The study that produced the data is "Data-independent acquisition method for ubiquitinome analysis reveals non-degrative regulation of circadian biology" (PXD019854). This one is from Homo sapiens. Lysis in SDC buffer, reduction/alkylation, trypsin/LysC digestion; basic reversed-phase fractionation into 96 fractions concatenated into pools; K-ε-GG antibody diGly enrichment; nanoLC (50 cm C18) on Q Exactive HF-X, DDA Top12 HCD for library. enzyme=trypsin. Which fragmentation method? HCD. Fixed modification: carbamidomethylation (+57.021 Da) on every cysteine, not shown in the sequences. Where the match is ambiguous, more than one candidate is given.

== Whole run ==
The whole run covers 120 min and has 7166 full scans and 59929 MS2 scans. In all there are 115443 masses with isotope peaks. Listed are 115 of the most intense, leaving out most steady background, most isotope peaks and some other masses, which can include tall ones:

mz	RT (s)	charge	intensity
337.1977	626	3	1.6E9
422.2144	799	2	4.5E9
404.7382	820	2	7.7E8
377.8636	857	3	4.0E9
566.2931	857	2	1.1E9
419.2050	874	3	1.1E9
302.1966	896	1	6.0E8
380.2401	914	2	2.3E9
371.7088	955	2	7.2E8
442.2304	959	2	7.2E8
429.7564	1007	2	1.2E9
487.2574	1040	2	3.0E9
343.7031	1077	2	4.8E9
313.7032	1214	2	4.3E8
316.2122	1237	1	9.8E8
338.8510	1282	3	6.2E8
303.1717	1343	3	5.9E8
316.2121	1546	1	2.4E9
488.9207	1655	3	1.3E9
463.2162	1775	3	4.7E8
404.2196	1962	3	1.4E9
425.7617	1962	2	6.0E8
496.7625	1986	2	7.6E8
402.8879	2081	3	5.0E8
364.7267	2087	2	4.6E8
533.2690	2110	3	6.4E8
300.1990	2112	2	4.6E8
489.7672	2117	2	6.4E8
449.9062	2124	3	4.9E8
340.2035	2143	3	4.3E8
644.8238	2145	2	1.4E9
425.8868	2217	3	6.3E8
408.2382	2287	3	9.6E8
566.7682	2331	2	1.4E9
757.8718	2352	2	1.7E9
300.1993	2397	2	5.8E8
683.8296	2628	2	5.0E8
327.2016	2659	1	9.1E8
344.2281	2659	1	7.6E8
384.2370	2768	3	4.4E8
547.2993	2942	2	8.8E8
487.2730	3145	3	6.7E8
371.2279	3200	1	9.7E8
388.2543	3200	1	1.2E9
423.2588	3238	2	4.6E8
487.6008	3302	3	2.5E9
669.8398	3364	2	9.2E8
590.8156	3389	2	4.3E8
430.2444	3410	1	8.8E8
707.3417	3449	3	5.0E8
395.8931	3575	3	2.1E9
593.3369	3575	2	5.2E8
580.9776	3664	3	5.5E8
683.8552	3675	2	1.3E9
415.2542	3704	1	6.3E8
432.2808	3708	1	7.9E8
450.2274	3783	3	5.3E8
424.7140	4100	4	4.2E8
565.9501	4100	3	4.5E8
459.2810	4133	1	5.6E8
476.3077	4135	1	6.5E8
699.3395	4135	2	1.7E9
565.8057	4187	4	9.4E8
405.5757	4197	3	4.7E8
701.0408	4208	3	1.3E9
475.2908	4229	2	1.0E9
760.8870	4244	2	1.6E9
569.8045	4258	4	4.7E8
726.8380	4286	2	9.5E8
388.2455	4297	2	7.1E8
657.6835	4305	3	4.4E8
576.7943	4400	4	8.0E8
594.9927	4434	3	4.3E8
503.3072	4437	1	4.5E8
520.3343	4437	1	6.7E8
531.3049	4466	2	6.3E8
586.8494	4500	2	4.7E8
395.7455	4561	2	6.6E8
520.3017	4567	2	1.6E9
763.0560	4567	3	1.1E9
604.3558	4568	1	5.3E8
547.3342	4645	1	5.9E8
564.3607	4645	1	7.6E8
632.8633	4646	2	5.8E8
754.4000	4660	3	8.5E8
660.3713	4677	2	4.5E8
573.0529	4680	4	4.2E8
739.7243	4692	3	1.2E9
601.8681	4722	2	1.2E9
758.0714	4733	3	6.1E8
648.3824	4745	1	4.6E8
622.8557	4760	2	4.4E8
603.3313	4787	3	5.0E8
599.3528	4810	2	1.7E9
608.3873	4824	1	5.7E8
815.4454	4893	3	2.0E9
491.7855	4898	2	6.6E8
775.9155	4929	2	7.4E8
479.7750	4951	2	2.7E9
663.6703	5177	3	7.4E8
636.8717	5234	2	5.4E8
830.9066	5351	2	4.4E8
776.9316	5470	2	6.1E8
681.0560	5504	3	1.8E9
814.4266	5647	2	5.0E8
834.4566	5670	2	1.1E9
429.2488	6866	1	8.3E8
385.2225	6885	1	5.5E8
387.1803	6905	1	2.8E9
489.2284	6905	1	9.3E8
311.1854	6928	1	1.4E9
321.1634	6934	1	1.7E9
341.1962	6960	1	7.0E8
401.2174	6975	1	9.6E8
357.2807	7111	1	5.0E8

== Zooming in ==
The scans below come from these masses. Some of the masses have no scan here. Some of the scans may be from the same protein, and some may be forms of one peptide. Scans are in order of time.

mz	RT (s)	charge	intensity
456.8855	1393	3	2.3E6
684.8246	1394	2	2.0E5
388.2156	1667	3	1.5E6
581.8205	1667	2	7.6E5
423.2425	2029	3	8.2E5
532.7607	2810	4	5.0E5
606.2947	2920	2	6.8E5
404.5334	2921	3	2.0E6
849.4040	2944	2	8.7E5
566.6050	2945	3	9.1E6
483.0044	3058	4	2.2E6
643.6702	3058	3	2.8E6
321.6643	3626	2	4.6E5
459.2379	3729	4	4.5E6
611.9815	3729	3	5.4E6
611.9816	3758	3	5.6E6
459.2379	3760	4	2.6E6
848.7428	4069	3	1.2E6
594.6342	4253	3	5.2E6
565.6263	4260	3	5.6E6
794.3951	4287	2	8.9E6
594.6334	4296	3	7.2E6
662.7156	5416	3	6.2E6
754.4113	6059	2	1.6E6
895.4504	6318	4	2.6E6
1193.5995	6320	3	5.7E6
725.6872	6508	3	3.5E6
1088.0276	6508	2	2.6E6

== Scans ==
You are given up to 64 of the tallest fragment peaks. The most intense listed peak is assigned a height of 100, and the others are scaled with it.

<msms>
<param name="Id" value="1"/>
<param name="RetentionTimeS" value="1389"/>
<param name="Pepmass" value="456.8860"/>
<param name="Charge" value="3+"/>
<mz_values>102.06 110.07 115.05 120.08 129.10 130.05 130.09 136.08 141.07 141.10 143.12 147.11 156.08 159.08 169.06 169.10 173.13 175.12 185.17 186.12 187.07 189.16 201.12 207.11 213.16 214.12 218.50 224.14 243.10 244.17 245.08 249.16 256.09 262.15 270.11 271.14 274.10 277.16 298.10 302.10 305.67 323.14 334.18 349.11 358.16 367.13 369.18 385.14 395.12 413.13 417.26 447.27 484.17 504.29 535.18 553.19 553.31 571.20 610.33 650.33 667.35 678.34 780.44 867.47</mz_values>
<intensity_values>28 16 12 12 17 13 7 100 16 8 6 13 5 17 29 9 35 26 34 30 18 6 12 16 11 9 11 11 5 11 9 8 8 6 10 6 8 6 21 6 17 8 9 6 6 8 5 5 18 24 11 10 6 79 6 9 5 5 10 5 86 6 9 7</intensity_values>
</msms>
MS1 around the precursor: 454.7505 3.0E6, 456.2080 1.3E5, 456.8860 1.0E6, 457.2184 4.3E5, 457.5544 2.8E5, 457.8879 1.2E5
Top hit: EGEDASLYSK(+114.04)R
Posterior probability: 99%
Source protein: Tubulin polyglutamylase TTLL5 (TTLL5, Q6EMB2)
Matched peaks:
m/z 102.06: a1
m/z 136.08: Imm-Y
m/z 159.08: a2
m/z 169.06: b2-H2O
m/z 173.13: internal SL-CO
m/z 175.12: y1
m/z 187.07: b2
m/z 201.12: internal SL
m/z 245.08: internal ED
m/z 249.16: internal LY-CO
m/z 256.09: internal DAS-H2O
m/z 274.10: internal DAS
m/z 277.16: internal LY
m/z 298.10: b3-H2O
m/z 302.10: internal GED
m/z 334.18: y4²⁺
m/z 413.13: b4-H2O
m/z 417.26: y2
m/z 484.17: b5-H2O
m/z 504.29: y3
m/z 571.20: b6-H2O
m/z 650.33: y4-NH3
m/z 667.35: y4
m/z 780.44: y5
m/z 867.47: y6

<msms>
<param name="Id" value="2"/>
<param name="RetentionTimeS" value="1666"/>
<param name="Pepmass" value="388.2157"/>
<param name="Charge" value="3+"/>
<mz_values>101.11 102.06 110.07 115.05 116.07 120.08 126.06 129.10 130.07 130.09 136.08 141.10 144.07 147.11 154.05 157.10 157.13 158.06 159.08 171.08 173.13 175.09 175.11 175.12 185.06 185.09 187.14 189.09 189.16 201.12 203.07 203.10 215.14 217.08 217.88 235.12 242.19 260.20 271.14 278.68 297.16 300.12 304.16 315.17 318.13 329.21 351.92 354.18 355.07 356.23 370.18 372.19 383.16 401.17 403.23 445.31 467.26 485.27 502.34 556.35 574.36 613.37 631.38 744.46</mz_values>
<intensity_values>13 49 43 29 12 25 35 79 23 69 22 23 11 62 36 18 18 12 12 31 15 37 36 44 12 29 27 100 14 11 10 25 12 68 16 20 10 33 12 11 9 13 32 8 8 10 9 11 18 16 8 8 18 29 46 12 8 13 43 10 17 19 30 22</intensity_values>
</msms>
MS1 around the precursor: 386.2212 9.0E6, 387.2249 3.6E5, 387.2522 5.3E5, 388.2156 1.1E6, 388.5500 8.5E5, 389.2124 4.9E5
Top hit: SETTLEK(+114.04)LK
Posterior probability: 99%
Source protein: Centrosomal protein of 55 kDa (CEP55, Q53EZ4)
Matched peaks:
m/z 101.11: Imm-K
m/z 102.06: Imm-E
m/z 129.10: y1-H2O
m/z 130.09: y1-NH3
m/z 147.11: y1
m/z 189.09: a2
m/z 217.08: b2
m/z 242.19: y2-H2O
m/z 260.20: y2
m/z 300.12: b3-H2O
m/z 318.13: b3
m/z 401.17: b4-H2O
m/z 467.26: internal LEK(+114.04)-H2O
m/z 485.27: internal LEK(+114.04)
m/z 502.34: y3
m/z 613.37: y4-H2O
m/z 631.38: y4
m/z 744.46: y5

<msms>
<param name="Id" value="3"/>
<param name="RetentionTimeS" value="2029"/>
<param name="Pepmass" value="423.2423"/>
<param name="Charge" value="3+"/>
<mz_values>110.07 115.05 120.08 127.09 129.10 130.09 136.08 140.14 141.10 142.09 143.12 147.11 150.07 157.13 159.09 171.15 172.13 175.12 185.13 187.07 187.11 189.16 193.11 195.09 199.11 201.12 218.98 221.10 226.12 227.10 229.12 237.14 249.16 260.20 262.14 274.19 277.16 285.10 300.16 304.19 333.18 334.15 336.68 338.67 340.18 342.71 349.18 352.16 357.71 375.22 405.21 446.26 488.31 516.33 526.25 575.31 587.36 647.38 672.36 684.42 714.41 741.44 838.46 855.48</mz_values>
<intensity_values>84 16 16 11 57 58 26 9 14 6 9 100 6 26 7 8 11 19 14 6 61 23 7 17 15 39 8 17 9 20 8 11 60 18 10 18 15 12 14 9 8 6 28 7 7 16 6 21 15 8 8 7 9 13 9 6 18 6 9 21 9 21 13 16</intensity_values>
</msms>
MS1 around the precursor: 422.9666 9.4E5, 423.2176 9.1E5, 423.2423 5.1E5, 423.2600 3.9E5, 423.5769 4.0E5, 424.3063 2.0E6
Top hit: LADINGPAK(+114.04)VR
Posterior probability: 99%
Source protein: cGMP-inhibited 3',5'-cyclic phosphodiesterase 3B (PDE3B, Q13370)
Matched peaks:
m/z 157.13: a2
m/z 175.12: y1
m/z 185.13: b2
m/z 274.19: y2
m/z 300.16: b3
m/z 342.71: y5²⁺
m/z 516.33: y3
m/z 587.36: y4
m/z 684.42: y5
m/z 741.44: y6
m/z 838.46: y7-NH3
m/z 855.48: y7

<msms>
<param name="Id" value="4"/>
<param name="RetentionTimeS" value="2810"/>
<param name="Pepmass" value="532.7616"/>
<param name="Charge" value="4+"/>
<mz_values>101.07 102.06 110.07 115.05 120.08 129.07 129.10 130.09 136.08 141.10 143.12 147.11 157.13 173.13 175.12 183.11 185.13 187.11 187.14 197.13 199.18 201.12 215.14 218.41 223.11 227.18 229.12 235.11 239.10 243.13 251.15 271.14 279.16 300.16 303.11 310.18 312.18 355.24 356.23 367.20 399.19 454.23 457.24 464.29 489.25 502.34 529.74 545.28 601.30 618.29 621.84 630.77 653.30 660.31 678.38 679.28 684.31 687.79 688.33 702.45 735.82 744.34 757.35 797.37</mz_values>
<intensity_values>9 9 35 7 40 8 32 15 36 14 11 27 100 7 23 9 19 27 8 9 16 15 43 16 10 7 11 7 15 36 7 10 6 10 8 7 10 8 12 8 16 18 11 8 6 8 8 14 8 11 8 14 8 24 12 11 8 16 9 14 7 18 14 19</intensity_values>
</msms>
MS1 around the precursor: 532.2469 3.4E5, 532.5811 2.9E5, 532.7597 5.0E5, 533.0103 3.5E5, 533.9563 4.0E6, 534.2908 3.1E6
Top hit: AIDVK(+114.04)LNSDNFHDANANR
Posterior probability: 99%
Source protein: Centrosomal protein of 192 kDa (CEP192, Q8TEP8)
Matched peaks:
m/z 110.07: Imm-H
m/z 120.08: Imm-F
m/z 157.13: a2
m/z 175.12: y1
m/z 185.13: b2
m/z 300.16: b3
m/z 312.18: b5-H2O²⁺
m/z 399.19: y7²⁺
m/z 457.24: internal DVK(+114.04)
m/z 529.74: y9²⁺
m/z 545.28: y5
m/z 630.77: y11²⁺
m/z 660.31: y6
m/z 679.28: y12-NH3²⁺
m/z 687.79: y12²⁺
m/z 735.82: y13-NH3²⁺
m/z 744.34: y13²⁺
m/z 797.37: y7

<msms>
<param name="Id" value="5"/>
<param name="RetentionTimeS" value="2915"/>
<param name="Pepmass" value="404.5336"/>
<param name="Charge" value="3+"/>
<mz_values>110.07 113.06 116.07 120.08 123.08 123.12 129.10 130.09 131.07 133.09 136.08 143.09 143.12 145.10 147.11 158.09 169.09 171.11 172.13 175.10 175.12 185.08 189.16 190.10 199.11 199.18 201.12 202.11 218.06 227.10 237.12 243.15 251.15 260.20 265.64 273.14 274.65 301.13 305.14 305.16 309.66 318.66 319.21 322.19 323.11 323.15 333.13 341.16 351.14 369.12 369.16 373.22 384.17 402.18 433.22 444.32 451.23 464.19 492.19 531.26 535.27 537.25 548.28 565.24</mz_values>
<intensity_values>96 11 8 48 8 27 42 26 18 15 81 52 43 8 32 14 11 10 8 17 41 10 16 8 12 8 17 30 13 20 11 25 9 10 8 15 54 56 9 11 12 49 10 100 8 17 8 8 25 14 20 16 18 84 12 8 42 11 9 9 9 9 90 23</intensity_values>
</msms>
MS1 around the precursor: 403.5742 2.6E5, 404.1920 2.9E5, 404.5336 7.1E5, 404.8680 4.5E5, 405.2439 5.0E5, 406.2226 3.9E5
Top hit: TYHYVPEFR
Posterior probability: 99%
Source protein: Protein YIPF1 (YIPF1, Q9Y548)
Matched peaks:
m/z 110.07: Imm-H
m/z 120.08: Imm-F
m/z 136.08: Imm-Y
m/z 158.09: y1-NH3
m/z 175.12: y1
m/z 199.11: internal PE-CO
m/z 227.10: internal PE
m/z 237.12: a2
m/z 265.64: y4-H2O²⁺
m/z 273.14: internal YH-CO
m/z 274.65: y4²⁺
m/z 301.13: internal YH
m/z 305.16: y2-NH3
m/z 322.19: y2
m/z 384.17: b3-H2O
m/z 402.18: b3
m/z 433.22: y3-H2O
m/z 451.23: y3
m/z 464.19: internal YHY
m/z 531.26: y4-NH3
m/z 537.25: a4
m/z 548.28: y4
m/z 565.24: b4

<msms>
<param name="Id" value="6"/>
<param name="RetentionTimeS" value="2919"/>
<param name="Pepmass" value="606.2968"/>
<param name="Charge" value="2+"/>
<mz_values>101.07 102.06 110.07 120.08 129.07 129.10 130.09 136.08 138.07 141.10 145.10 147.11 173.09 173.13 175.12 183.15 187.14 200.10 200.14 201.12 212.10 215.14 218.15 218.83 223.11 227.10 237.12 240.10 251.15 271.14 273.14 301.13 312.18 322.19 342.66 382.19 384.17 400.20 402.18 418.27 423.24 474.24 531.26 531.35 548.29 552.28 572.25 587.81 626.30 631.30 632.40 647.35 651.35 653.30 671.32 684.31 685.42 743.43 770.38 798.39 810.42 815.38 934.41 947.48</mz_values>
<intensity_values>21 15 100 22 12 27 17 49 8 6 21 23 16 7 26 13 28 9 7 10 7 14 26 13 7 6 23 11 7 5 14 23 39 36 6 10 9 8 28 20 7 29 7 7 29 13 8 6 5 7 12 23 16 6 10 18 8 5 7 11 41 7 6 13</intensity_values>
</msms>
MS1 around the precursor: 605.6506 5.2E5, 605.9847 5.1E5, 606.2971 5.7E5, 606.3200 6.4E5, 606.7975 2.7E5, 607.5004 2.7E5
Same neutral mass as scan 5, at another charge and at about the same time. The peaks in common include that scan's b3, y1, y2 and y4.
Top hit: TYHYVPEFR
Posterior probability: 99%
Source protein: Protein YIPF1 (YIPF1, Q9Y548)
Matched peaks:
m/z 102.06: Imm-E
m/z 110.07: Imm-H
m/z 120.08: Imm-F
m/z 136.08: Imm-Y
m/z 175.12: y1
m/z 227.10: internal PE
m/z 237.12: a2
m/z 273.14: internal YH-CO
m/z 301.13: internal YH
m/z 322.19: y2
m/z 384.17: b3-H2O
m/z 400.20: internal HYV
m/z 402.18: b3
m/z 474.24: y7²⁺
m/z 531.26: y4-NH3
m/z 548.29: y4
m/z 647.35: y5
m/z 810.42: y6
m/z 947.48: y7
Likely interfering peptide: TAIHEVM(+15.99)EQQTISIAK (3+), giving y1 147.11, b2 173.09, y2 218.15, y4 418.27, b4 423.24, y5 531.35, b5 552.28, y6 632.40, b6 651.35, b7 798.39

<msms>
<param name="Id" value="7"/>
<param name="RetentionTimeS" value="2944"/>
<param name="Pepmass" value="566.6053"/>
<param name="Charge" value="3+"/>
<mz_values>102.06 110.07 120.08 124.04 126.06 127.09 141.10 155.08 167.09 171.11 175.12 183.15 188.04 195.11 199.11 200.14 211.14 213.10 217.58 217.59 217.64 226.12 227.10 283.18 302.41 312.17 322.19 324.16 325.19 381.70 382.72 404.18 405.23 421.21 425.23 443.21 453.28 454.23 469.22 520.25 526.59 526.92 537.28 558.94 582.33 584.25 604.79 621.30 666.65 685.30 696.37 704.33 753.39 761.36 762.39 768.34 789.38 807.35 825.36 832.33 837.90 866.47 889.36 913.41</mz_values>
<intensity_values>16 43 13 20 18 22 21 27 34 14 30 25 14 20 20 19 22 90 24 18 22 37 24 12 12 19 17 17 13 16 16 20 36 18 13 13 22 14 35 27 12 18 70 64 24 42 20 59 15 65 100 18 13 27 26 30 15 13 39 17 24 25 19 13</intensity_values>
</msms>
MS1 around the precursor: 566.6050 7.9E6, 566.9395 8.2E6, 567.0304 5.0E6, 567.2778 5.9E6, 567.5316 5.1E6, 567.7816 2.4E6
Top hit: K(+114.04)PLENLGM(+15.99)TDM(+15.99)FR
Posterior probability: 99%
Source protein: Plasminogen activator inhibitor 1 (SERPINE1, P05121)
Matched peaks:
m/z 102.06: Imm-E
m/z 120.08: Imm-F
m/z 175.12: y1
m/z 322.19: y2
m/z 405.23: b6²⁺
m/z 425.23: b7-NH3²⁺
m/z 453.28: b3
m/z 454.23: internal PLEN
m/z 469.22: y3
m/z 520.25: y4-CH4SO
m/z 582.33: b4
m/z 584.25: y4
m/z 621.30: y5-CH4SO
m/z 685.30: y5
m/z 696.37: b5
m/z 768.34: y6-CH4SO
m/z 825.36: y7-CH4SO
m/z 832.33: y6
m/z 866.47: b7
m/z 889.36: y7

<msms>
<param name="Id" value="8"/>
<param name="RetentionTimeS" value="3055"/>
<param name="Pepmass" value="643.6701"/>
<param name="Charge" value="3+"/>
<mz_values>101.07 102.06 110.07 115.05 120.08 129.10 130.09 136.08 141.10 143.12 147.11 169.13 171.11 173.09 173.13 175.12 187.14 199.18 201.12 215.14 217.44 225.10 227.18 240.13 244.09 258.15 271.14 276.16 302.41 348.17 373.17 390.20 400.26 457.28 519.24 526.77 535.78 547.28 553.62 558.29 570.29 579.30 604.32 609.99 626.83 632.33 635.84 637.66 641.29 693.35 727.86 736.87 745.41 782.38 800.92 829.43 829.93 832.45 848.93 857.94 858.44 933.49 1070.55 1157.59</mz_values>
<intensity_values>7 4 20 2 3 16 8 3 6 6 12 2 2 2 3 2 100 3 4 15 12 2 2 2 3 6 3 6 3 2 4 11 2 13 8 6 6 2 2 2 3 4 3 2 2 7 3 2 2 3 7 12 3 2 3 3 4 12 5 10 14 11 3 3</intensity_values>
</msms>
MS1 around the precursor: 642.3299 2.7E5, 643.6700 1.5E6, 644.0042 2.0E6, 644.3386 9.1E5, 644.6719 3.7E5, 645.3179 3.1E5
Top hit: TLK(+114.04)SDLSHTSLLENEK
Posterior probability: 99%
Source protein: Centrosomal protein of 192 kDa (CEP192, Q8TEP8)
Matched peaks:
m/z 102.06: Imm-E
m/z 110.07: Imm-H
m/z 129.10: y1-H2O
m/z 130.09: y1-NH3
m/z 147.11: y1
m/z 173.13: internal LS-CO
m/z 187.14: a2
m/z 199.18: internal LL-CO
m/z 201.12: internal LS
m/z 215.14: b2
m/z 225.10: internal SH
m/z 227.18: internal LL
m/z 244.09: internal EN
m/z 258.15: y2-H2O
m/z 276.16: y2
m/z 373.17: y3-NH3
m/z 390.20: y3
m/z 457.28: b3
m/z 519.24: y4
m/z 526.77: y9-H2O²⁺
m/z 535.78: y9²⁺
m/z 558.29: internal LK(+114.04)SD
m/z 570.29: y10-H2O²⁺
m/z 579.30: y10²⁺
m/z 609.99: y15³⁺
m/z 626.83: y11-H2O²⁺
m/z 632.33: y5
m/z 635.84: y11²⁺
m/z 637.66: parent-H2O³⁺
m/z 693.35: y12²⁺
m/z 727.86: y13-H2O²⁺
m/z 736.87: y13²⁺
m/z 745.41: y6
m/z 832.45: y7
m/z 848.93: y14-H2O²⁺
m/z 857.94: y14²⁺
m/z 858.44: y14²⁺ iso1
m/z 933.49: y8
m/z 1070.55: y9
m/z 1157.59: y10

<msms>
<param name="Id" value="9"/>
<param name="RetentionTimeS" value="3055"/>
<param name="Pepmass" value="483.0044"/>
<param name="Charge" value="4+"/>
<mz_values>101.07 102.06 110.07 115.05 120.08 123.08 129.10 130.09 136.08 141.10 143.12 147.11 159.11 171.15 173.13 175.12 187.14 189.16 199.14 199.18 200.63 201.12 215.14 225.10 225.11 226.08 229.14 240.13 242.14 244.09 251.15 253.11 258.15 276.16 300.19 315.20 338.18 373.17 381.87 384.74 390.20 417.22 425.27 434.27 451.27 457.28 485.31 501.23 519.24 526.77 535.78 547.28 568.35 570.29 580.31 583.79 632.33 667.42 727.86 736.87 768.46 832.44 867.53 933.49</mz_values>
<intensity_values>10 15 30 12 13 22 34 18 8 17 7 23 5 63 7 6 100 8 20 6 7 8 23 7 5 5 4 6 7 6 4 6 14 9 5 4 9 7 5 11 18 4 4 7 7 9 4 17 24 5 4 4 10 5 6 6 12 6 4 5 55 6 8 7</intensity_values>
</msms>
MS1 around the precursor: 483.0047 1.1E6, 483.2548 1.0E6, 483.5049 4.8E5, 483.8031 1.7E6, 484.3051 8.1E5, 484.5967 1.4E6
Same neutral mass as scan 8, in a different charge state and at about the same time. The peaks in common include scan 8's y2, y3, y4, y5, y7, y8, y9²⁺ and y13²⁺.
Top hit: TLK(+114.04)SDLSHTSLLENEK
Posterior probability: 99%
Source protein: Centrosomal protein of 192 kDa (CEP192, Q8TEP8)
Matched peaks:
m/z 102.06: Imm-E
m/z 110.07: Imm-H
m/z 129.10: y1-H2O
m/z 130.09: y1-NH3
m/z 147.11: y1
m/z 173.13: internal LS-CO
m/z 187.14: a2
m/z 201.12: internal LS
m/z 215.14: b2
m/z 225.10: internal SH
m/z 226.08: internal EN-H2O
m/z 229.14: b3²⁺
m/z 244.09: internal EN
m/z 258.15: y2-H2O
m/z 276.16: y2
m/z 338.18: internal LSH
m/z 373.17: y3-NH3
m/z 390.20: y3
m/z 457.28: b3
m/z 501.23: y4-H2O
m/z 519.24: y4
m/z 526.77: y9-H2O²⁺
m/z 535.78: y9²⁺
m/z 570.29: y10-H2O²⁺
m/z 583.79: b10-H2O²⁺
m/z 632.33: y5
m/z 727.86: y13-H2O²⁺
m/z 736.87: y13²⁺
m/z 832.44: y7
m/z 933.49: y8

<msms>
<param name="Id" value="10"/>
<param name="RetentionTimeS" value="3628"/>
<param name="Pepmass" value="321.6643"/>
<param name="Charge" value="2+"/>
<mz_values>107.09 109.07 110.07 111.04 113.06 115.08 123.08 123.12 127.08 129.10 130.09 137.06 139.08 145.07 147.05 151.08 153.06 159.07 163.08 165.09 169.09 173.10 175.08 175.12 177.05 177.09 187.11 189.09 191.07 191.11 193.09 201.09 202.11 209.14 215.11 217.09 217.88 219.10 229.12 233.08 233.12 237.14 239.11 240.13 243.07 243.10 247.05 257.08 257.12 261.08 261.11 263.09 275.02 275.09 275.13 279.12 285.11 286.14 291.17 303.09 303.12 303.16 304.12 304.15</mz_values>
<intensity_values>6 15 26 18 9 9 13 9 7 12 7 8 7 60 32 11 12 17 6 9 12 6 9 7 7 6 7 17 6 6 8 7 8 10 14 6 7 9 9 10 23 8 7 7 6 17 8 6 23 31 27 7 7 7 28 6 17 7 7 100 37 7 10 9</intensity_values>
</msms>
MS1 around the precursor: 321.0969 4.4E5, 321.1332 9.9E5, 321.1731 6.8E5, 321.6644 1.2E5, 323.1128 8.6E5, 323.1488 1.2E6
Top hit: unknown

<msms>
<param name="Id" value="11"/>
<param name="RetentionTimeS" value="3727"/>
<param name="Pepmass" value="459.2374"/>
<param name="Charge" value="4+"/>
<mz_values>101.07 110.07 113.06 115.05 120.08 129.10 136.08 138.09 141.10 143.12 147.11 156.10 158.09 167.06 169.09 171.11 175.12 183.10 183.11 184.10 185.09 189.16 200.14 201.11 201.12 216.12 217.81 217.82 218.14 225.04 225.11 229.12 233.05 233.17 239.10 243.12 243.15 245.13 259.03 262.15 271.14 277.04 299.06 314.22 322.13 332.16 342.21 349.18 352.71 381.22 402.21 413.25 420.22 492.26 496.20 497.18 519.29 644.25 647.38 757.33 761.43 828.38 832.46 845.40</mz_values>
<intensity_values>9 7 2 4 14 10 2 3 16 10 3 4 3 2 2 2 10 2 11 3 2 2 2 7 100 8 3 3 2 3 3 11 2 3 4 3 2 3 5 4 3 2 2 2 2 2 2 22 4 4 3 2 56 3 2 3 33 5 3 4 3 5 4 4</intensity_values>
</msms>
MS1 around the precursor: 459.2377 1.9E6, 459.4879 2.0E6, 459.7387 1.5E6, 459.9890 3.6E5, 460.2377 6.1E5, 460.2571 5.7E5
Top hit: DLQTM(+15.99)HFLAK(+114.04)VASSR
Posterior probability: 99%
Source protein: Centrosomal protein of 192 kDa (CEP192, Q8TEP8)
Matched peaks:
m/z 101.07: Imm-Q
m/z 110.07: Imm-H
m/z 120.08: Imm-F
m/z 143.12: internal VA-CO
m/z 158.09: y1-NH3
m/z 171.11: internal VA
m/z 175.12: y1
m/z 201.12: a2
m/z 229.12: b2
m/z 245.13: y2-NH3
m/z 262.15: y2
m/z 314.22: internal K(+114.04)V-CO
m/z 332.16: y3-NH3
m/z 342.21: internal K(+114.04)V
m/z 349.18: y3
m/z 381.22: y6²⁺
m/z 402.21: y4-H2O
m/z 413.25: internal AK(+114.04)V
m/z 420.22: y4
m/z 519.29: y5
m/z 761.43: y6
m/z 832.46: y7

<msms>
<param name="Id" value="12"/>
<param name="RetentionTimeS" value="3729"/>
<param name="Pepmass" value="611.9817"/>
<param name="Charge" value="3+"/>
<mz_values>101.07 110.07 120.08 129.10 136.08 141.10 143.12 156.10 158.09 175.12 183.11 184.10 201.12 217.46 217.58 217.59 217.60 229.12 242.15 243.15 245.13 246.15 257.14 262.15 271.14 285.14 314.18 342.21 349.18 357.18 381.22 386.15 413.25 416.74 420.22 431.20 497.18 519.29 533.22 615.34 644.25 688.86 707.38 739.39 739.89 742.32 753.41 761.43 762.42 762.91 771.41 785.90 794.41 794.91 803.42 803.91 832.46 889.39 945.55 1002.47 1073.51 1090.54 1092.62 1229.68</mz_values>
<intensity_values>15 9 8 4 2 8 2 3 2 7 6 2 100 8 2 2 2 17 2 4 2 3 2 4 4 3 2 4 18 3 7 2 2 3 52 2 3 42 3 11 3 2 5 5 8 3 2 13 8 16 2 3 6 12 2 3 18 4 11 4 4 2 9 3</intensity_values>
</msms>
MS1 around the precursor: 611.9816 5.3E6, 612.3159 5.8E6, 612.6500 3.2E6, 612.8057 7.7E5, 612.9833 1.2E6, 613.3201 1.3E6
Same neutral mass as scan 11, in a different charge state and at about the same time. The peaks in common include scan 11's y1, y2, y3, y4, y5, y6, y6²⁺ and y7.
Top hit: DLQTM(+15.99)HFLAK(+114.04)VASSR
Posterior probability: 99%
Source protein: Centrosomal protein of 192 kDa (CEP192, Q8TEP8)
Matched peaks:
m/z 101.07: Imm-Q
m/z 110.07: Imm-H
m/z 120.08: Imm-F
m/z 158.09: y1-NH3
m/z 175.12: y1
m/z 201.12: a2
m/z 229.12: b2
m/z 242.15: internal LQ
m/z 245.13: y2-NH3
m/z 257.14: internal HF-CO
m/z 262.15: y2
m/z 285.14: internal HF
m/z 314.18: internal AK(+114.04)
m/z 342.21: internal K(+114.04)V
m/z 349.18: y3
m/z 357.18: b3
m/z 381.22: y6²⁺
m/z 386.15: internal TM(+15.99)H
m/z 413.25: internal AK(+114.04)V
m/z 416.74: y7²⁺
m/z 420.22: y4
m/z 519.29: y5
m/z 533.22: internal TM(+15.99)HF
m/z 615.34: y10²⁺
m/z 688.86: y11²⁺
m/z 707.38: y12-CH4SO²⁺
m/z 739.39: y12²⁺
m/z 739.89: y12²⁺ iso1
m/z 742.32: b6
m/z 761.43: y6
m/z 771.41: y13-CH4SO²⁺
m/z 794.41: y13-H2O²⁺
m/z 794.91: y13-NH3²⁺
m/z 803.42: y13²⁺
m/z 803.91: y13²⁺ iso1
m/z 832.46: y7
m/z 889.39: b7
m/z 945.55: y8
m/z 1002.47: b8
m/z 1073.51: b9
m/z 1092.62: y9
m/z 1229.68: y10

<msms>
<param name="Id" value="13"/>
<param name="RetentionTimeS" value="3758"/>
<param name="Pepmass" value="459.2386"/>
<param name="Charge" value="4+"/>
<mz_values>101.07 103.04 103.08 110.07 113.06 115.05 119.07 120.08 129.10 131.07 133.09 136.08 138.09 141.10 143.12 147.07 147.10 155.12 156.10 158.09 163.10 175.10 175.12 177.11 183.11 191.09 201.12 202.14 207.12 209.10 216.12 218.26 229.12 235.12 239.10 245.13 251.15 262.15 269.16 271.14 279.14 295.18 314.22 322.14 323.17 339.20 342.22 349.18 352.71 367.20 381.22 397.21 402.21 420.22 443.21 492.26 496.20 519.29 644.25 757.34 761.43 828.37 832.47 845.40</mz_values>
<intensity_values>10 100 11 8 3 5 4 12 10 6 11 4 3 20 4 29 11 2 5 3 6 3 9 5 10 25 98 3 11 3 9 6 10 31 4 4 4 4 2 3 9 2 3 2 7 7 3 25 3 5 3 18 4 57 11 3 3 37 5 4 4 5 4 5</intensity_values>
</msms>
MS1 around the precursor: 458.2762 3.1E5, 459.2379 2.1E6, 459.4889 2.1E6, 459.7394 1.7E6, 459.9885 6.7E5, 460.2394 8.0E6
Same neutral mass as scan 12, at another charge and at about the same time. Shared peaks include scan 12's y1, y2, y3, y4, y5, y6, y6²⁺ and y7.
Top hit: DLQTM(+15.99)HFLAK(+114.04)VASSR
Posterior probability: 99%
Source protein: Centrosomal protein of 192 kDa (CEP192, Q8TEP8)
Matched peaks:
m/z 101.07: Imm-Q
m/z 110.07: Imm-H
m/z 120.08: Imm-F
m/z 158.09: y1-NH3
m/z 175.10: y3²⁺
m/z 175.12: y1
m/z 201.12: a2
m/z 229.12: b2
m/z 245.13: y2-NH3
m/z 262.15: y2
m/z 349.18: y3
m/z 381.22: y6²⁺
m/z 402.21: y4-H2O
m/z 420.22: y4
m/z 519.29: y5
m/z 761.43: y6
m/z 832.47: y7

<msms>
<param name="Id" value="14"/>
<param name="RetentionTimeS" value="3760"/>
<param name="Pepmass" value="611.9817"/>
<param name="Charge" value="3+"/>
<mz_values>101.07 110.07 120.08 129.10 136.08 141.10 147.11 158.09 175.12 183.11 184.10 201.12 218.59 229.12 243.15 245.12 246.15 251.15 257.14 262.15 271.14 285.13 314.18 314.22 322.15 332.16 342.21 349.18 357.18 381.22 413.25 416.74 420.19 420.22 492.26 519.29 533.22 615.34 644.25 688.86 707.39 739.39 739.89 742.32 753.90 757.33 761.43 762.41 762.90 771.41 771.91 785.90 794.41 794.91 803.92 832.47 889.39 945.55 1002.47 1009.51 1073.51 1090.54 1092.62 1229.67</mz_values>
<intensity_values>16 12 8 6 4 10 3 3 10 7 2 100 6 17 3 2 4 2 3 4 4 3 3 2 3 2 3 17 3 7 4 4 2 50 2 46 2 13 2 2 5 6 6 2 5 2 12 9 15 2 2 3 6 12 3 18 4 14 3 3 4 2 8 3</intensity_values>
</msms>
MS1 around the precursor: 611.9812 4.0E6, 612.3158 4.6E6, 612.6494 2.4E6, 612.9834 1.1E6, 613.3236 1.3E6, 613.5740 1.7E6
Same precursor as scan 12. Recurring here: that scan's y7, y7²⁺, y8, y9, y10, y10²⁺, y11²⁺ and y12²⁺.
Top hit: DLQTM(+15.99)HFLAK(+114.04)VASSR
Posterior probability: 99%
Source protein: Centrosomal protein of 192 kDa (CEP192, Q8TEP8)
Matched peaks:
m/z 101.07: Imm-Q
m/z 110.07: Imm-H
m/z 120.08: Imm-F
m/z 158.09: y1-NH3
m/z 175.12: y1
m/z 201.12: a2
m/z 229.12: b2
m/z 245.12: y2-NH3
m/z 257.14: internal HF-CO
m/z 262.15: y2
m/z 285.13: internal HF
m/z 314.18: internal AK(+114.04)
m/z 314.22: internal K(+114.04)V-CO
m/z 332.16: y3-NH3
m/z 342.21: internal K(+114.04)V
m/z 349.18: y3
m/z 357.18: b3
m/z 381.22: y6²⁺
m/z 413.25: internal AK(+114.04)V
m/z 416.74: y7²⁺
m/z 420.22: y4
m/z 519.29: y5
m/z 533.22: internal TM(+15.99)HF
m/z 615.34: y10²⁺
m/z 688.86: y11²⁺
m/z 707.39: y12-CH4SO²⁺
m/z 739.39: y12²⁺
m/z 739.89: y12²⁺ iso1
m/z 742.32: b6
m/z 761.43: y6
m/z 794.41: y13-H2O²⁺
m/z 794.91: y13-NH3²⁺
m/z 832.47: y7
m/z 889.39: b7
m/z 945.55: y8
m/z 1002.47: b8
m/z 1009.51: b9-CH4SO
m/z 1073.51: b9
m/z 1092.62: y9
m/z 1229.67: y10

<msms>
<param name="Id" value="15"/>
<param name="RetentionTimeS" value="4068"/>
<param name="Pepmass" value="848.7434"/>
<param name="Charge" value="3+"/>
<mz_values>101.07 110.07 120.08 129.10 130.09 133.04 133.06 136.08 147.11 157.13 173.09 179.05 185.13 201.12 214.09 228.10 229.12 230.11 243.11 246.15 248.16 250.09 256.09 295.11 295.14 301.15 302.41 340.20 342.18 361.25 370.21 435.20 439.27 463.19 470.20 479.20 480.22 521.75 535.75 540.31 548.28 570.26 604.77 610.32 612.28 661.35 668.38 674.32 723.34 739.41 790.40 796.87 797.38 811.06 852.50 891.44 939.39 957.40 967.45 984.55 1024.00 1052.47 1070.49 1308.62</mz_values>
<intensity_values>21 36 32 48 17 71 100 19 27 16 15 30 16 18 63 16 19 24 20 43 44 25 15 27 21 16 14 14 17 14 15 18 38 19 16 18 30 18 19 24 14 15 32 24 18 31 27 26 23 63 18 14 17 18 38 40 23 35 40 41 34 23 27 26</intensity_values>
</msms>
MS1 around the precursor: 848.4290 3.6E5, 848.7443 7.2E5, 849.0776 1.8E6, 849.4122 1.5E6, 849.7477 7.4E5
Top hit: IM(+15.99)DHVEESLCSAATPK(+114.04)VTQALN
Posterior probability: 85%
Source protein: Integrator complex assembly factor BRAT1 (BRAT1, Q6PJG6)
Matched peaks:
m/z 101.07: Imm-Q
m/z 110.07: Imm-H
m/z 133.04: Imm-C(cam)
m/z 133.06: y1
m/z 229.12: y2-NH3
m/z 230.11: internal SAA
m/z 246.15: y2
m/z 301.15: internal TQA
m/z 439.27: internal PK(+114.04)V
m/z 470.20: b8-H2O²⁺
m/z 479.20: b8²⁺
m/z 535.75: b9²⁺
m/z 540.31: internal TPK(+114.04)V
m/z 548.28: b5-CH4SO
m/z 612.28: b5
m/z 668.38: internal PK(+114.04)VTQ
m/z 739.41: internal PK(+114.04)VTQA
m/z 939.39: b8-H2O
m/z 957.40: b8
m/z 984.55: y8
m/z 1052.47: b9-H2O
m/z 1070.49: b9

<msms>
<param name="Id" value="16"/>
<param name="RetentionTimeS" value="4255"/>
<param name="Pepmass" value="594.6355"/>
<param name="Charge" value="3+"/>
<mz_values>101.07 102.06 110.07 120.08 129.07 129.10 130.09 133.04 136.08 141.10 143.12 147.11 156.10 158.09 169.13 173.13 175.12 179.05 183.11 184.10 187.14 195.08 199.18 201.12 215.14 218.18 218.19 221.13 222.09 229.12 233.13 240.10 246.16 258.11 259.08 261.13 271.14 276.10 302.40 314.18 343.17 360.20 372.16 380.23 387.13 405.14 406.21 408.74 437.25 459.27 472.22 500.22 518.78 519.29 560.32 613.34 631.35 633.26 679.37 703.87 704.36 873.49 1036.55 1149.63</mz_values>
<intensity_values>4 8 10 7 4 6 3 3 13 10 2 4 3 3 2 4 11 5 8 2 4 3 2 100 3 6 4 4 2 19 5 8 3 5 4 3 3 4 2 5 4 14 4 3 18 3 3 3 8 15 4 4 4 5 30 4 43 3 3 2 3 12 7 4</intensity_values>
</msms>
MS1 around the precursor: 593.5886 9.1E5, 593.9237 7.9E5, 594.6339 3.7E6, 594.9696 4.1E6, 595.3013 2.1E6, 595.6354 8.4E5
Top hit: DLEQM(+15.99)LYK(+114.04)ATVNAR
Posterior probability: 99%
Source protein: Coiled-coil domain-containing protein 77 (CCDC77, Q9BR77)
Matched peaks:
m/z 101.07: Imm-Q
m/z 102.06: Imm-E
m/z 136.08: Imm-Y
m/z 158.09: y1-NH3
m/z 175.12: y1
m/z 201.12: a2
m/z 229.12: b2
m/z 233.13: internal M(+15.99)L-CO
m/z 240.10: internal EQ-H2O
m/z 246.16: y2
m/z 258.11: internal EQ
m/z 261.13: internal M(+15.99)L
m/z 276.10: internal QM(+15.99)
m/z 314.18: internal K(+114.04)A
m/z 343.17: y3-NH3
m/z 360.20: y3
m/z 387.13: internal EQM(+15.99)-H2O
m/z 405.14: internal EQM(+15.99)
m/z 406.21: internal YK(+114.04)
m/z 437.25: y7²⁺
m/z 459.27: y4
m/z 518.78: y8²⁺
m/z 519.29: y8²⁺ iso1
m/z 560.32: y5
m/z 613.34: y6-H2O
m/z 631.35: y6
m/z 633.26: b5
m/z 703.87: y11-H2O²⁺
m/z 704.36: y11-NH3²⁺
m/z 873.49: y7
m/z 1036.55: y8
m/z 1149.63: y9

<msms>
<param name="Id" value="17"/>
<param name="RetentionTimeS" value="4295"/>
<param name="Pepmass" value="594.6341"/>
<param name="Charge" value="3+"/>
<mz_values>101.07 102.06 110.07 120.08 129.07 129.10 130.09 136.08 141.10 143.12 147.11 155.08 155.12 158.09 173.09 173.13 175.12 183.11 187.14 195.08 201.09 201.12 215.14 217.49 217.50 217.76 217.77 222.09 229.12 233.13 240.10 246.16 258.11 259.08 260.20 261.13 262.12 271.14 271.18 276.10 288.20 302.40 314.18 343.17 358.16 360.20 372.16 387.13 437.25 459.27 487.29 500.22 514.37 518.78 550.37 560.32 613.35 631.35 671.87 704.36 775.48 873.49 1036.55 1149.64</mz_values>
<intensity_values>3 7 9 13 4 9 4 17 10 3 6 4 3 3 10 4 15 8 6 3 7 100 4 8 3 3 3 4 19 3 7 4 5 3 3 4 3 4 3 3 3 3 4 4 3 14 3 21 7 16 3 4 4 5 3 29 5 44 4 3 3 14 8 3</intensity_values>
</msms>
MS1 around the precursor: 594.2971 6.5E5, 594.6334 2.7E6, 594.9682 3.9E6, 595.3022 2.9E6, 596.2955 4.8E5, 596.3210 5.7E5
The same precursor as scan 16. The peaks in common include that scan's y4, y5, y6, y7, y7²⁺, y8, y8²⁺ and y9.
Top hit: DLEQM(+15.99)LYK(+114.04)ATVNAR
Posterior probability: 99%
Source protein: Coiled-coil domain-containing protein 77 (CCDC77, Q9BR77)
Matched peaks:
m/z 101.07: Imm-Q
m/z 102.06: Imm-E
m/z 136.08: Imm-Y
m/z 155.08: internal AT-H2O
m/z 158.09: y1-NH3
m/z 173.09: internal AT
m/z 175.12: y1
m/z 201.12: a2
m/z 229.12: b2
m/z 233.13: internal M(+15.99)L-CO
m/z 240.10: internal EQ-H2O
m/z 246.16: y2
m/z 258.11: internal EQ
m/z 261.13: internal M(+15.99)L
m/z 276.10: internal QM(+15.99)
m/z 314.18: internal K(+114.04)A
m/z 343.17: y3-NH3
m/z 358.16: b3
m/z 360.20: y3
m/z 437.25: y7²⁺
m/z 459.27: y4
m/z 518.78: y8²⁺
m/z 560.32: y5
m/z 613.35: y6-H2O
m/z 631.35: y6
m/z 704.36: y11-NH3²⁺
m/z 873.49: y7
m/z 1036.55: y8
m/z 1149.64: y9

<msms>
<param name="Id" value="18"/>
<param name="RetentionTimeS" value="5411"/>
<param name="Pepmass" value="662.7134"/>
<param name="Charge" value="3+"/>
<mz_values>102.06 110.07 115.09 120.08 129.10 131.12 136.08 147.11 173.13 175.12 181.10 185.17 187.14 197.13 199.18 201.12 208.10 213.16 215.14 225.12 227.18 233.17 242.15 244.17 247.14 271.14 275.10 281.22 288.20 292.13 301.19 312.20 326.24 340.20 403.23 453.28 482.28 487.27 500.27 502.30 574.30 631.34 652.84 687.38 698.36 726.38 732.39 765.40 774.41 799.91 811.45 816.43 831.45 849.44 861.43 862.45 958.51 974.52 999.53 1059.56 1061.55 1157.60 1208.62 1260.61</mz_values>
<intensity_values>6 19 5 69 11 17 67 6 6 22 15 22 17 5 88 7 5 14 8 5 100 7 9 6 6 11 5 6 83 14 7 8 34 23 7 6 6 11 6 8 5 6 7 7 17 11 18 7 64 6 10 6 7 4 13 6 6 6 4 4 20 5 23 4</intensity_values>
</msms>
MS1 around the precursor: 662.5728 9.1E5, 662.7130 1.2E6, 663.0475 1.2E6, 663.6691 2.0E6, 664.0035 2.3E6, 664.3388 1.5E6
Top hit: LLVLPK(+114.04)FSLETEVDLR
Posterior probability: 99%
Source protein: Plasminogen activator inhibitor 1 (SERPINE1, P05121)
Matched peaks:
m/z 102.06: Imm-E
m/z 120.08: Imm-F
m/z 173.13: internal SL-CO
m/z 175.12: y1
m/z 185.17: internal LV-CO
m/z 199.18: a2
m/z 201.12: internal SL
m/z 213.16: internal LV
m/z 227.18: b2
m/z 288.20: y2
m/z 312.20: internal PK(+114.04)-CO
m/z 326.24: b3
m/z 340.20: internal PK(+114.04)
m/z 403.23: y3
m/z 453.28: internal LPK(+114.04)
m/z 487.27: internal PK(+114.04)F
m/z 502.30: y4
m/z 574.30: internal PK(+114.04)FS
m/z 631.34: y5
m/z 687.38: internal PK(+114.04)FSL
m/z 732.39: y6
m/z 765.40: y12-H2O²⁺
m/z 774.41: y12²⁺
m/z 816.43: internal PK(+114.04)FSLE
m/z 861.43: y7
m/z 974.52: y8
m/z 1061.55: y9
m/z 1208.62: y10

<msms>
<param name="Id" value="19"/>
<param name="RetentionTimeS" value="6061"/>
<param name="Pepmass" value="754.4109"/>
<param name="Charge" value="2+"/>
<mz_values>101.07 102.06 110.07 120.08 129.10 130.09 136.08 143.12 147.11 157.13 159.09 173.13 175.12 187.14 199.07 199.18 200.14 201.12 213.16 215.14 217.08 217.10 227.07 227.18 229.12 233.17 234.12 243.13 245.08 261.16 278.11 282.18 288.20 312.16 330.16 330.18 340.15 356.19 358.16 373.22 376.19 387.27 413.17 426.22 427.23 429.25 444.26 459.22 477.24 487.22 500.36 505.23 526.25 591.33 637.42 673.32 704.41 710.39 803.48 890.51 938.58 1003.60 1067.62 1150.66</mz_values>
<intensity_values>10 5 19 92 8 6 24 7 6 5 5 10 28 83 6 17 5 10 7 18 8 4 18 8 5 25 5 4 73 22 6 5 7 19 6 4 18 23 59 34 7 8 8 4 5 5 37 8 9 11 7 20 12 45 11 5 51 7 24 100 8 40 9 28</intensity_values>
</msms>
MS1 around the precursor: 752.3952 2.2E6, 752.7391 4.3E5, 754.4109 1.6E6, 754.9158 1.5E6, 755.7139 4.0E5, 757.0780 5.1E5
Top hit: EDIFISVLFAPTR
Posterior probability: 99%
Source protein: Centrosomal protein of 192 kDa (CEP192, Q8TEP8)
Matched peaks:
m/z 102.06: a1
m/z 120.08: Imm-F
m/z 173.13: internal IS-CO
m/z 175.12: y1
m/z 201.12: internal IS
m/z 213.16: internal VL
m/z 217.08: a2
m/z 227.07: b2-H2O
m/z 229.12: internal DI
m/z 233.17: internal IF-CO
m/z 245.08: b2
m/z 261.16: internal IF
m/z 330.16: a3
m/z 340.15: b3-H2O
m/z 356.19: y3-NH3
m/z 358.16: b3
m/z 373.22: y3
m/z 376.19: internal DIF
m/z 427.23: y4-NH3
m/z 429.25: internal LFAP
m/z 444.26: y4
m/z 477.24: a4
m/z 487.22: b4-H2O
m/z 505.23: b4
m/z 591.33: y5
m/z 704.41: y6
m/z 803.48: y7
m/z 890.51: y8
m/z 1003.60: y9
m/z 1150.66: y10

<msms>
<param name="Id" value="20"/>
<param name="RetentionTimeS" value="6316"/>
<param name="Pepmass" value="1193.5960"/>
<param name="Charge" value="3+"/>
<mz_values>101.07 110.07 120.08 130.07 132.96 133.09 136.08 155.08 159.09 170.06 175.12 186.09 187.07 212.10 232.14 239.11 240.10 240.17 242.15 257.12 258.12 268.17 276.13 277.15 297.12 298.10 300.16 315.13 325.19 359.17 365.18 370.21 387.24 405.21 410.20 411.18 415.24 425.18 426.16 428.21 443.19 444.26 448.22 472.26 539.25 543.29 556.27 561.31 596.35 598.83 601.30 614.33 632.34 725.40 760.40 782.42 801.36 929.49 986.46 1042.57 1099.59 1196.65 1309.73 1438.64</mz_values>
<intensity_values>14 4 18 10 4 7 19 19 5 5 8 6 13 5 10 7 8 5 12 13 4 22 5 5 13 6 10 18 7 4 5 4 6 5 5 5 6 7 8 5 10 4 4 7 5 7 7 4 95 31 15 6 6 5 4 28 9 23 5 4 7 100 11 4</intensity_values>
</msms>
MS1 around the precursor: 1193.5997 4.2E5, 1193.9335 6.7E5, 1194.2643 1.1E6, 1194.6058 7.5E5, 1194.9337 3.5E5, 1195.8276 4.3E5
Top hit: LAGTFAAQENCFQYLQQGELLPGLFGEPGPLGR
Posterior probability: 90%
Source protein: Integrator complex assembly factor BRAT1 (BRAT1, Q6PJG6)
Matched peaks:
m/z 101.07: Imm-Q
m/z 120.08: Imm-F
m/z 136.08: Imm-Y
m/z 155.08: internal PG
m/z 175.12: y1
m/z 186.09: internal QG
m/z 187.07: internal GE
m/z 232.14: y2
m/z 242.15: b3
m/z 257.12: internal QQ
m/z 268.17: internal LPG
m/z 276.13: internal FQ
m/z 277.15: internal YL
m/z 297.12: internal QGE-H2O
m/z 300.16: internal GEL
m/z 315.13: internal QGE
m/z 325.19: b4-H2O
m/z 370.21: internal LQQ
m/z 405.21: internal QYL
m/z 415.24: internal PGLF
m/z 428.21: internal QGEL
m/z 443.19: internal AQEN
m/z 472.26: b5-H2O
m/z 543.29: b6-H2O
m/z 561.31: b6
m/z 596.35: y6
m/z 598.83: y12²⁺
m/z 601.30: internal PGLFGE
m/z 614.33: b7-H2O
m/z 632.34: b7
m/z 725.40: y7
m/z 760.40: b8
m/z 782.42: y8
m/z 929.49: y9
m/z 986.46: b10-NH3
m/z 1042.57: y10
m/z 1099.59: y11
m/z 1196.65: y12
m/z 1309.73: y13
m/z 1438.64: b13

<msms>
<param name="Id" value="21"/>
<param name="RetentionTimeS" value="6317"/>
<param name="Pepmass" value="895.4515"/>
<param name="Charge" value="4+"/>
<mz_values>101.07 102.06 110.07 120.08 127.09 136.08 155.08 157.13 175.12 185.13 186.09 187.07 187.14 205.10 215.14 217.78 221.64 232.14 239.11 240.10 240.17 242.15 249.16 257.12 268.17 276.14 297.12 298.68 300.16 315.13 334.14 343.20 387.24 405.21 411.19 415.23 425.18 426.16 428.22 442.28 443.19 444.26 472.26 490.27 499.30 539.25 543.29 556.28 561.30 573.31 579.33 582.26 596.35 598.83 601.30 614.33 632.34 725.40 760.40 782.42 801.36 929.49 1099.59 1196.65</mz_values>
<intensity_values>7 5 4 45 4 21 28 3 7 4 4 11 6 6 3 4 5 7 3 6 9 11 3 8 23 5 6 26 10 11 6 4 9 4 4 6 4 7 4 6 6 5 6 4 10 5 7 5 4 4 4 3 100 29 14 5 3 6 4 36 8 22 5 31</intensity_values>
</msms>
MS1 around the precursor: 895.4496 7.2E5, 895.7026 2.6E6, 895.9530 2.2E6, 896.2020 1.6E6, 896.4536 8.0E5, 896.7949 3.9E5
The same neutral mass as scan 20, at another charge and at about the same time. Shared peaks include that scan's y2, y6, y7, y8, y9, y11, y12 and y12²⁺.
Top hit: LAGTFAAQENCFQYLQQGELLPGLFGEPGPLGR
Posterior probability: 99%
Source protein: Integrator complex assembly factor BRAT1 (BRAT1, Q6PJG6)
Matched peaks:
m/z 101.07: Imm-Q
m/z 102.06: Imm-E
m/z 120.08: Imm-F
m/z 127.09: internal PG-CO
m/z 136.08: Imm-Y
m/z 155.08: internal PG
m/z 157.13: a2
m/z 175.12: y1
m/z 185.13: b2
m/z 186.09: internal QG
m/z 187.07: internal GE
m/z 205.10: internal FG
m/z 221.64: y4²⁺
m/z 232.14: y2
m/z 242.15: b3
m/z 257.12: internal QQ
m/z 268.17: internal LPG
m/z 276.14: internal FQ
m/z 297.12: internal QGE-H2O
m/z 298.68: y6²⁺
m/z 300.16: internal GEL
m/z 315.13: internal QGE
m/z 334.14: internal FGE
m/z 343.20: b4
m/z 405.21: internal QYL
m/z 415.23: internal PGLF
m/z 428.22: internal QGEL
m/z 442.28: y4
m/z 443.19: internal AQEN
m/z 472.26: b5-H2O
m/z 490.27: b5
m/z 499.30: y5
m/z 543.29: b6-H2O
m/z 561.30: b6
m/z 579.33: y6-NH3
m/z 596.35: y6
m/z 598.83: y12²⁺
m/z 601.30: internal PGLFGE
m/z 614.33: b7-H2O
m/z 632.34: b7
m/z 725.40: y7
m/z 760.40: b8
m/z 782.42: y8
m/z 929.49: y9
m/z 1099.59: y11
m/z 1196.65: y12

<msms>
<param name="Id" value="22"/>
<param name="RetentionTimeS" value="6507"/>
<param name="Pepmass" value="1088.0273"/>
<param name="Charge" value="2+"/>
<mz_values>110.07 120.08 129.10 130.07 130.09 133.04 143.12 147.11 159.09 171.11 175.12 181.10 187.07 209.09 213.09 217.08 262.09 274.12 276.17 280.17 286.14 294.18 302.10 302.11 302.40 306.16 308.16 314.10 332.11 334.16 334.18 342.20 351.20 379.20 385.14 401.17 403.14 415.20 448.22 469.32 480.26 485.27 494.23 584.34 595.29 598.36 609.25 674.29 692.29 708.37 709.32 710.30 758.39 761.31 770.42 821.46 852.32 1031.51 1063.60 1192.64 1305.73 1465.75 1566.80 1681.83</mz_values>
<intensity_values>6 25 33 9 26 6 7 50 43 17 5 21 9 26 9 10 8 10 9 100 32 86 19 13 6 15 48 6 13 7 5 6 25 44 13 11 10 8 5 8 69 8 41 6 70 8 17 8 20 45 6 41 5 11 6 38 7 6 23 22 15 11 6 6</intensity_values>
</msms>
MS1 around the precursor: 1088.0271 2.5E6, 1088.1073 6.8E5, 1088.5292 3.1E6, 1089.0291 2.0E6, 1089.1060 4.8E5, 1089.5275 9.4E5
Top hit: (-17.03)-QPVADDTCLEK(+114.04)LLDWFK
Posterior probability: 99%
Source protein: Integrator complex assembly factor BRAT1 (BRAT1, Q6PJG6)
Matched peaks:
m/z 120.08: Imm-F
m/z 129.10: y1-H2O
m/z 130.09: y1-NH3
m/z 133.04: Imm-C(cam)
m/z 143.12: internal VA-CO
m/z 147.11: y1
m/z 159.09: Imm-W
m/z 171.11: internal VA
m/z 181.10: a2
m/z 187.07: internal AD
m/z 209.09: b2
m/z 217.08: internal DT
m/z 262.09: internal TC
m/z 274.12: internal CL
m/z 276.17: y2-H2O
m/z 280.17: a3
m/z 286.14: internal VAD
m/z 294.18: y2
m/z 302.10: internal ADD
m/z 302.11: internal DW
m/z 306.16: internal WF-CO
m/z 308.16: b3
m/z 314.10: internal DDT-H2O
m/z 332.11: internal DDT
m/z 334.16: internal WF
m/z 342.20: internal LLD
m/z 351.20: a4
m/z 379.20: b4
m/z 401.17: internal VADD
m/z 415.20: internal LDW
m/z 469.32: internal K(+114.04)LL
m/z 480.26: y3
m/z 485.27: internal LEK(+114.04)
m/z 494.23: b5
m/z 584.34: internal K(+114.04)LLD
m/z 595.29: y4
m/z 598.36: internal LEK(+114.04)L
m/z 609.25: b6
m/z 692.29: b7-H2O
m/z 708.37: y5
m/z 710.30: b7
m/z 821.46: y6
m/z 852.32: b8-H2O
m/z 1063.60: y7
m/z 1192.64: y8
m/z 1305.73: y9
m/z 1465.75: y10
m/z 1566.80: y11
m/z 1681.83: y12

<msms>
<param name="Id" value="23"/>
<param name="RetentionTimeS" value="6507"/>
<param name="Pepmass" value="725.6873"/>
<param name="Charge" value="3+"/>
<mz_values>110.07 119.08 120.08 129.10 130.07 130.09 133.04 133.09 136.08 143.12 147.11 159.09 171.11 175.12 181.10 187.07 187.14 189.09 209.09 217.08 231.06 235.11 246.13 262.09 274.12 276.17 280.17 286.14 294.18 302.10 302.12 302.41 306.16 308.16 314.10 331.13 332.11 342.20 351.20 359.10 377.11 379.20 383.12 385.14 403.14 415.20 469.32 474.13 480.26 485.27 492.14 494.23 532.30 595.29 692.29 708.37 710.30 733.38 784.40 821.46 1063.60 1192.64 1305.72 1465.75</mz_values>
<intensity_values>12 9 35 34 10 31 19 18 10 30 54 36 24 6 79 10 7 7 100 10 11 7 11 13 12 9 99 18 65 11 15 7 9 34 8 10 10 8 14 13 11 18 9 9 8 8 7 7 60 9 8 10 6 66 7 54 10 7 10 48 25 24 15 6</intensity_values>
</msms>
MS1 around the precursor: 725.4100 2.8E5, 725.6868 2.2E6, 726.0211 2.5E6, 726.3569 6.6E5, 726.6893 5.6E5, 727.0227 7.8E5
Same neutral mass as scan 22, in a different charge state and at about the same time. Recurring here: scan 22's y3, y4, y5, y6, y7, y8, y9 and y10.
Top hit: (-17.03)-QPVADDTCLEK(+114.04)LLDWFK
Posterior probability: 99%
Source protein: Integrator complex assembly factor BRAT1 (BRAT1, Q6PJG6)
Matched peaks:
m/z 120.08: Imm-F
m/z 129.10: y1-H2O
m/z 130.09: y1-NH3
m/z 133.04: Imm-C(cam)
m/z 143.12: internal VA-CO
m/z 147.11: y1
m/z 159.09: Imm-W
m/z 171.11: internal VA
m/z 181.10: a2
m/z 187.07: internal AD
m/z 189.09: internal DT-CO
m/z 209.09: b2
m/z 217.08: internal DT
m/z 231.06: internal DD
m/z 246.13: internal CL-CO
m/z 262.09: internal TC
m/z 274.12: internal CL
m/z 276.17: y2-H2O
m/z 280.17: a3
m/z 286.14: internal VAD
m/z 294.18: y2
m/z 302.10: internal ADD
m/z 302.12: internal DW
m/z 308.16: b3
m/z 314.10: internal DDT-H2O
m/z 332.11: internal DDT
m/z 342.20: internal LLD
m/z 351.20: a4
m/z 359.10: internal DTC-H2O
m/z 377.11: internal DTC
m/z 379.20: b4
m/z 415.20: internal LDW
m/z 469.32: internal K(+114.04)LL
m/z 480.26: y3
m/z 485.27: internal LEK(+114.04)
m/z 492.14: internal DDTC
m/z 494.23: b5
m/z 532.30: y7²⁺
m/z 595.29: y4
m/z 692.29: b7-H2O
m/z 708.37: y5
m/z 710.30: b7
m/z 733.38: y10²⁺
m/z 821.46: y6
m/z 1063.60: y7
m/z 1192.64: y8
m/z 1305.72: y9
m/z 1465.75: y10

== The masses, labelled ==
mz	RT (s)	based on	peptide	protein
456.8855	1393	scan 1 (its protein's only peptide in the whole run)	EGEDASLYSK(+114.04)R	TTLL5 (rests on one peptide)
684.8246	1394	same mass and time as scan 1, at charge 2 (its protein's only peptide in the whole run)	EGEDASLYSK(+114.04)R	TTLL5 (rests on one peptide)
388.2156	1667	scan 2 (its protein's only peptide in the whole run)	SETTLEK(+114.04)LK	CEP55 (rests on one peptide)
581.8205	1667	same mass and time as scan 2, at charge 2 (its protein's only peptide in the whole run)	SETTLEK(+114.04)LK	CEP55 (rests on one peptide)
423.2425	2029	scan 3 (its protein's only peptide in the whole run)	LADINGPAK(+114.04)VR	PDE3B (rests on one peptide)
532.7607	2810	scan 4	AIDVK(+114.04)LNSDNFHDANANR	CEP192
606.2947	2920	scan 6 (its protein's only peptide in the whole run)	TYHYVPEFR	YIPF1 (rests on one peptide)
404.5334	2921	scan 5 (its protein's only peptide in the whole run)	TYHYVPEFR	YIPF1 (rests on one peptide)
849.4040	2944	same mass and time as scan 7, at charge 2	K(+114.04)PLENLGM(+15.99)TDM(+15.99)FR	SERPINE1
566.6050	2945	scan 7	K(+114.04)PLENLGM(+15.99)TDM(+15.99)FR	SERPINE1
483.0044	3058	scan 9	TLK(+114.04)SDLSHTSLLENEK	CEP192
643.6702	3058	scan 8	TLK(+114.04)SDLSHTSLLENEK	CEP192
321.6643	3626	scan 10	no label	-
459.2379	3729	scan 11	DLQTM(+15.99)HFLAK(+114.04)VASSR	CEP192
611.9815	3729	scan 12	DLQTM(+15.99)HFLAK(+114.04)VASSR	CEP192
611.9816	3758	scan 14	DLQTM(+15.99)HFLAK(+114.04)VASSR	CEP192
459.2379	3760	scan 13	DLQTM(+15.99)HFLAK(+114.04)VASSR	CEP192
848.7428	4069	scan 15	IM(+15.99)DHVEESLCSAATPK(+114.04)VTQALN	BRAT1
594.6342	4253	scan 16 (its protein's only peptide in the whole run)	DLEQM(+15.99)LYK(+114.04)ATVNAR	CCDC77 (rests on one peptide)
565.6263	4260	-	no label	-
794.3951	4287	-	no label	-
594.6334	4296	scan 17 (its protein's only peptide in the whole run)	DLEQM(+15.99)LYK(+114.04)ATVNAR	CCDC77 (rests on one peptide)
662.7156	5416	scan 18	LLVLPK(+114.04)FSLETEVDLR	SERPINE1
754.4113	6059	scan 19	EDIFISVLFAPTR	CEP192
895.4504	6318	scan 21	LAGTFAAQENCFQYLQQGELLPGLFGEPGPLGR	BRAT1
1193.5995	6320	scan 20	LAGTFAAQENCFQYLQQGELLPGLFGEPGPLGR	BRAT1
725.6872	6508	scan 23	(-17.03)-QPVADDTCLEK(+114.04)LLDWFK	BRAT1
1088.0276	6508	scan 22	(-17.03)-QPVADDTCLEK(+114.04)LLDWFK	BRAT1

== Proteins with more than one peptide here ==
- Scans 4, 8, 9, 11, 12, 13, 14 and 19: 4 peptides of Centrosomal protein of 192 kDa (CEP192, Q8TEP8). These scans cover residues 187-202, 364-381, 1652-1666 and 1836-1848 of its 2537 residues.
- Scans 7 and 18: 2 peptides of Plasminogen activator inhibitor 1 (SERPINE1, P05121). These scans cover residues 295-323 of its 402 residues.
- Scans 15, 20, 21, 22 and 23: 3 peptides of Integrator complex assembly factor BRAT1 (BRAT1, Q6PJG6). These scans cover residues 21-37, 79-111 and 198-219 of its 821 residues.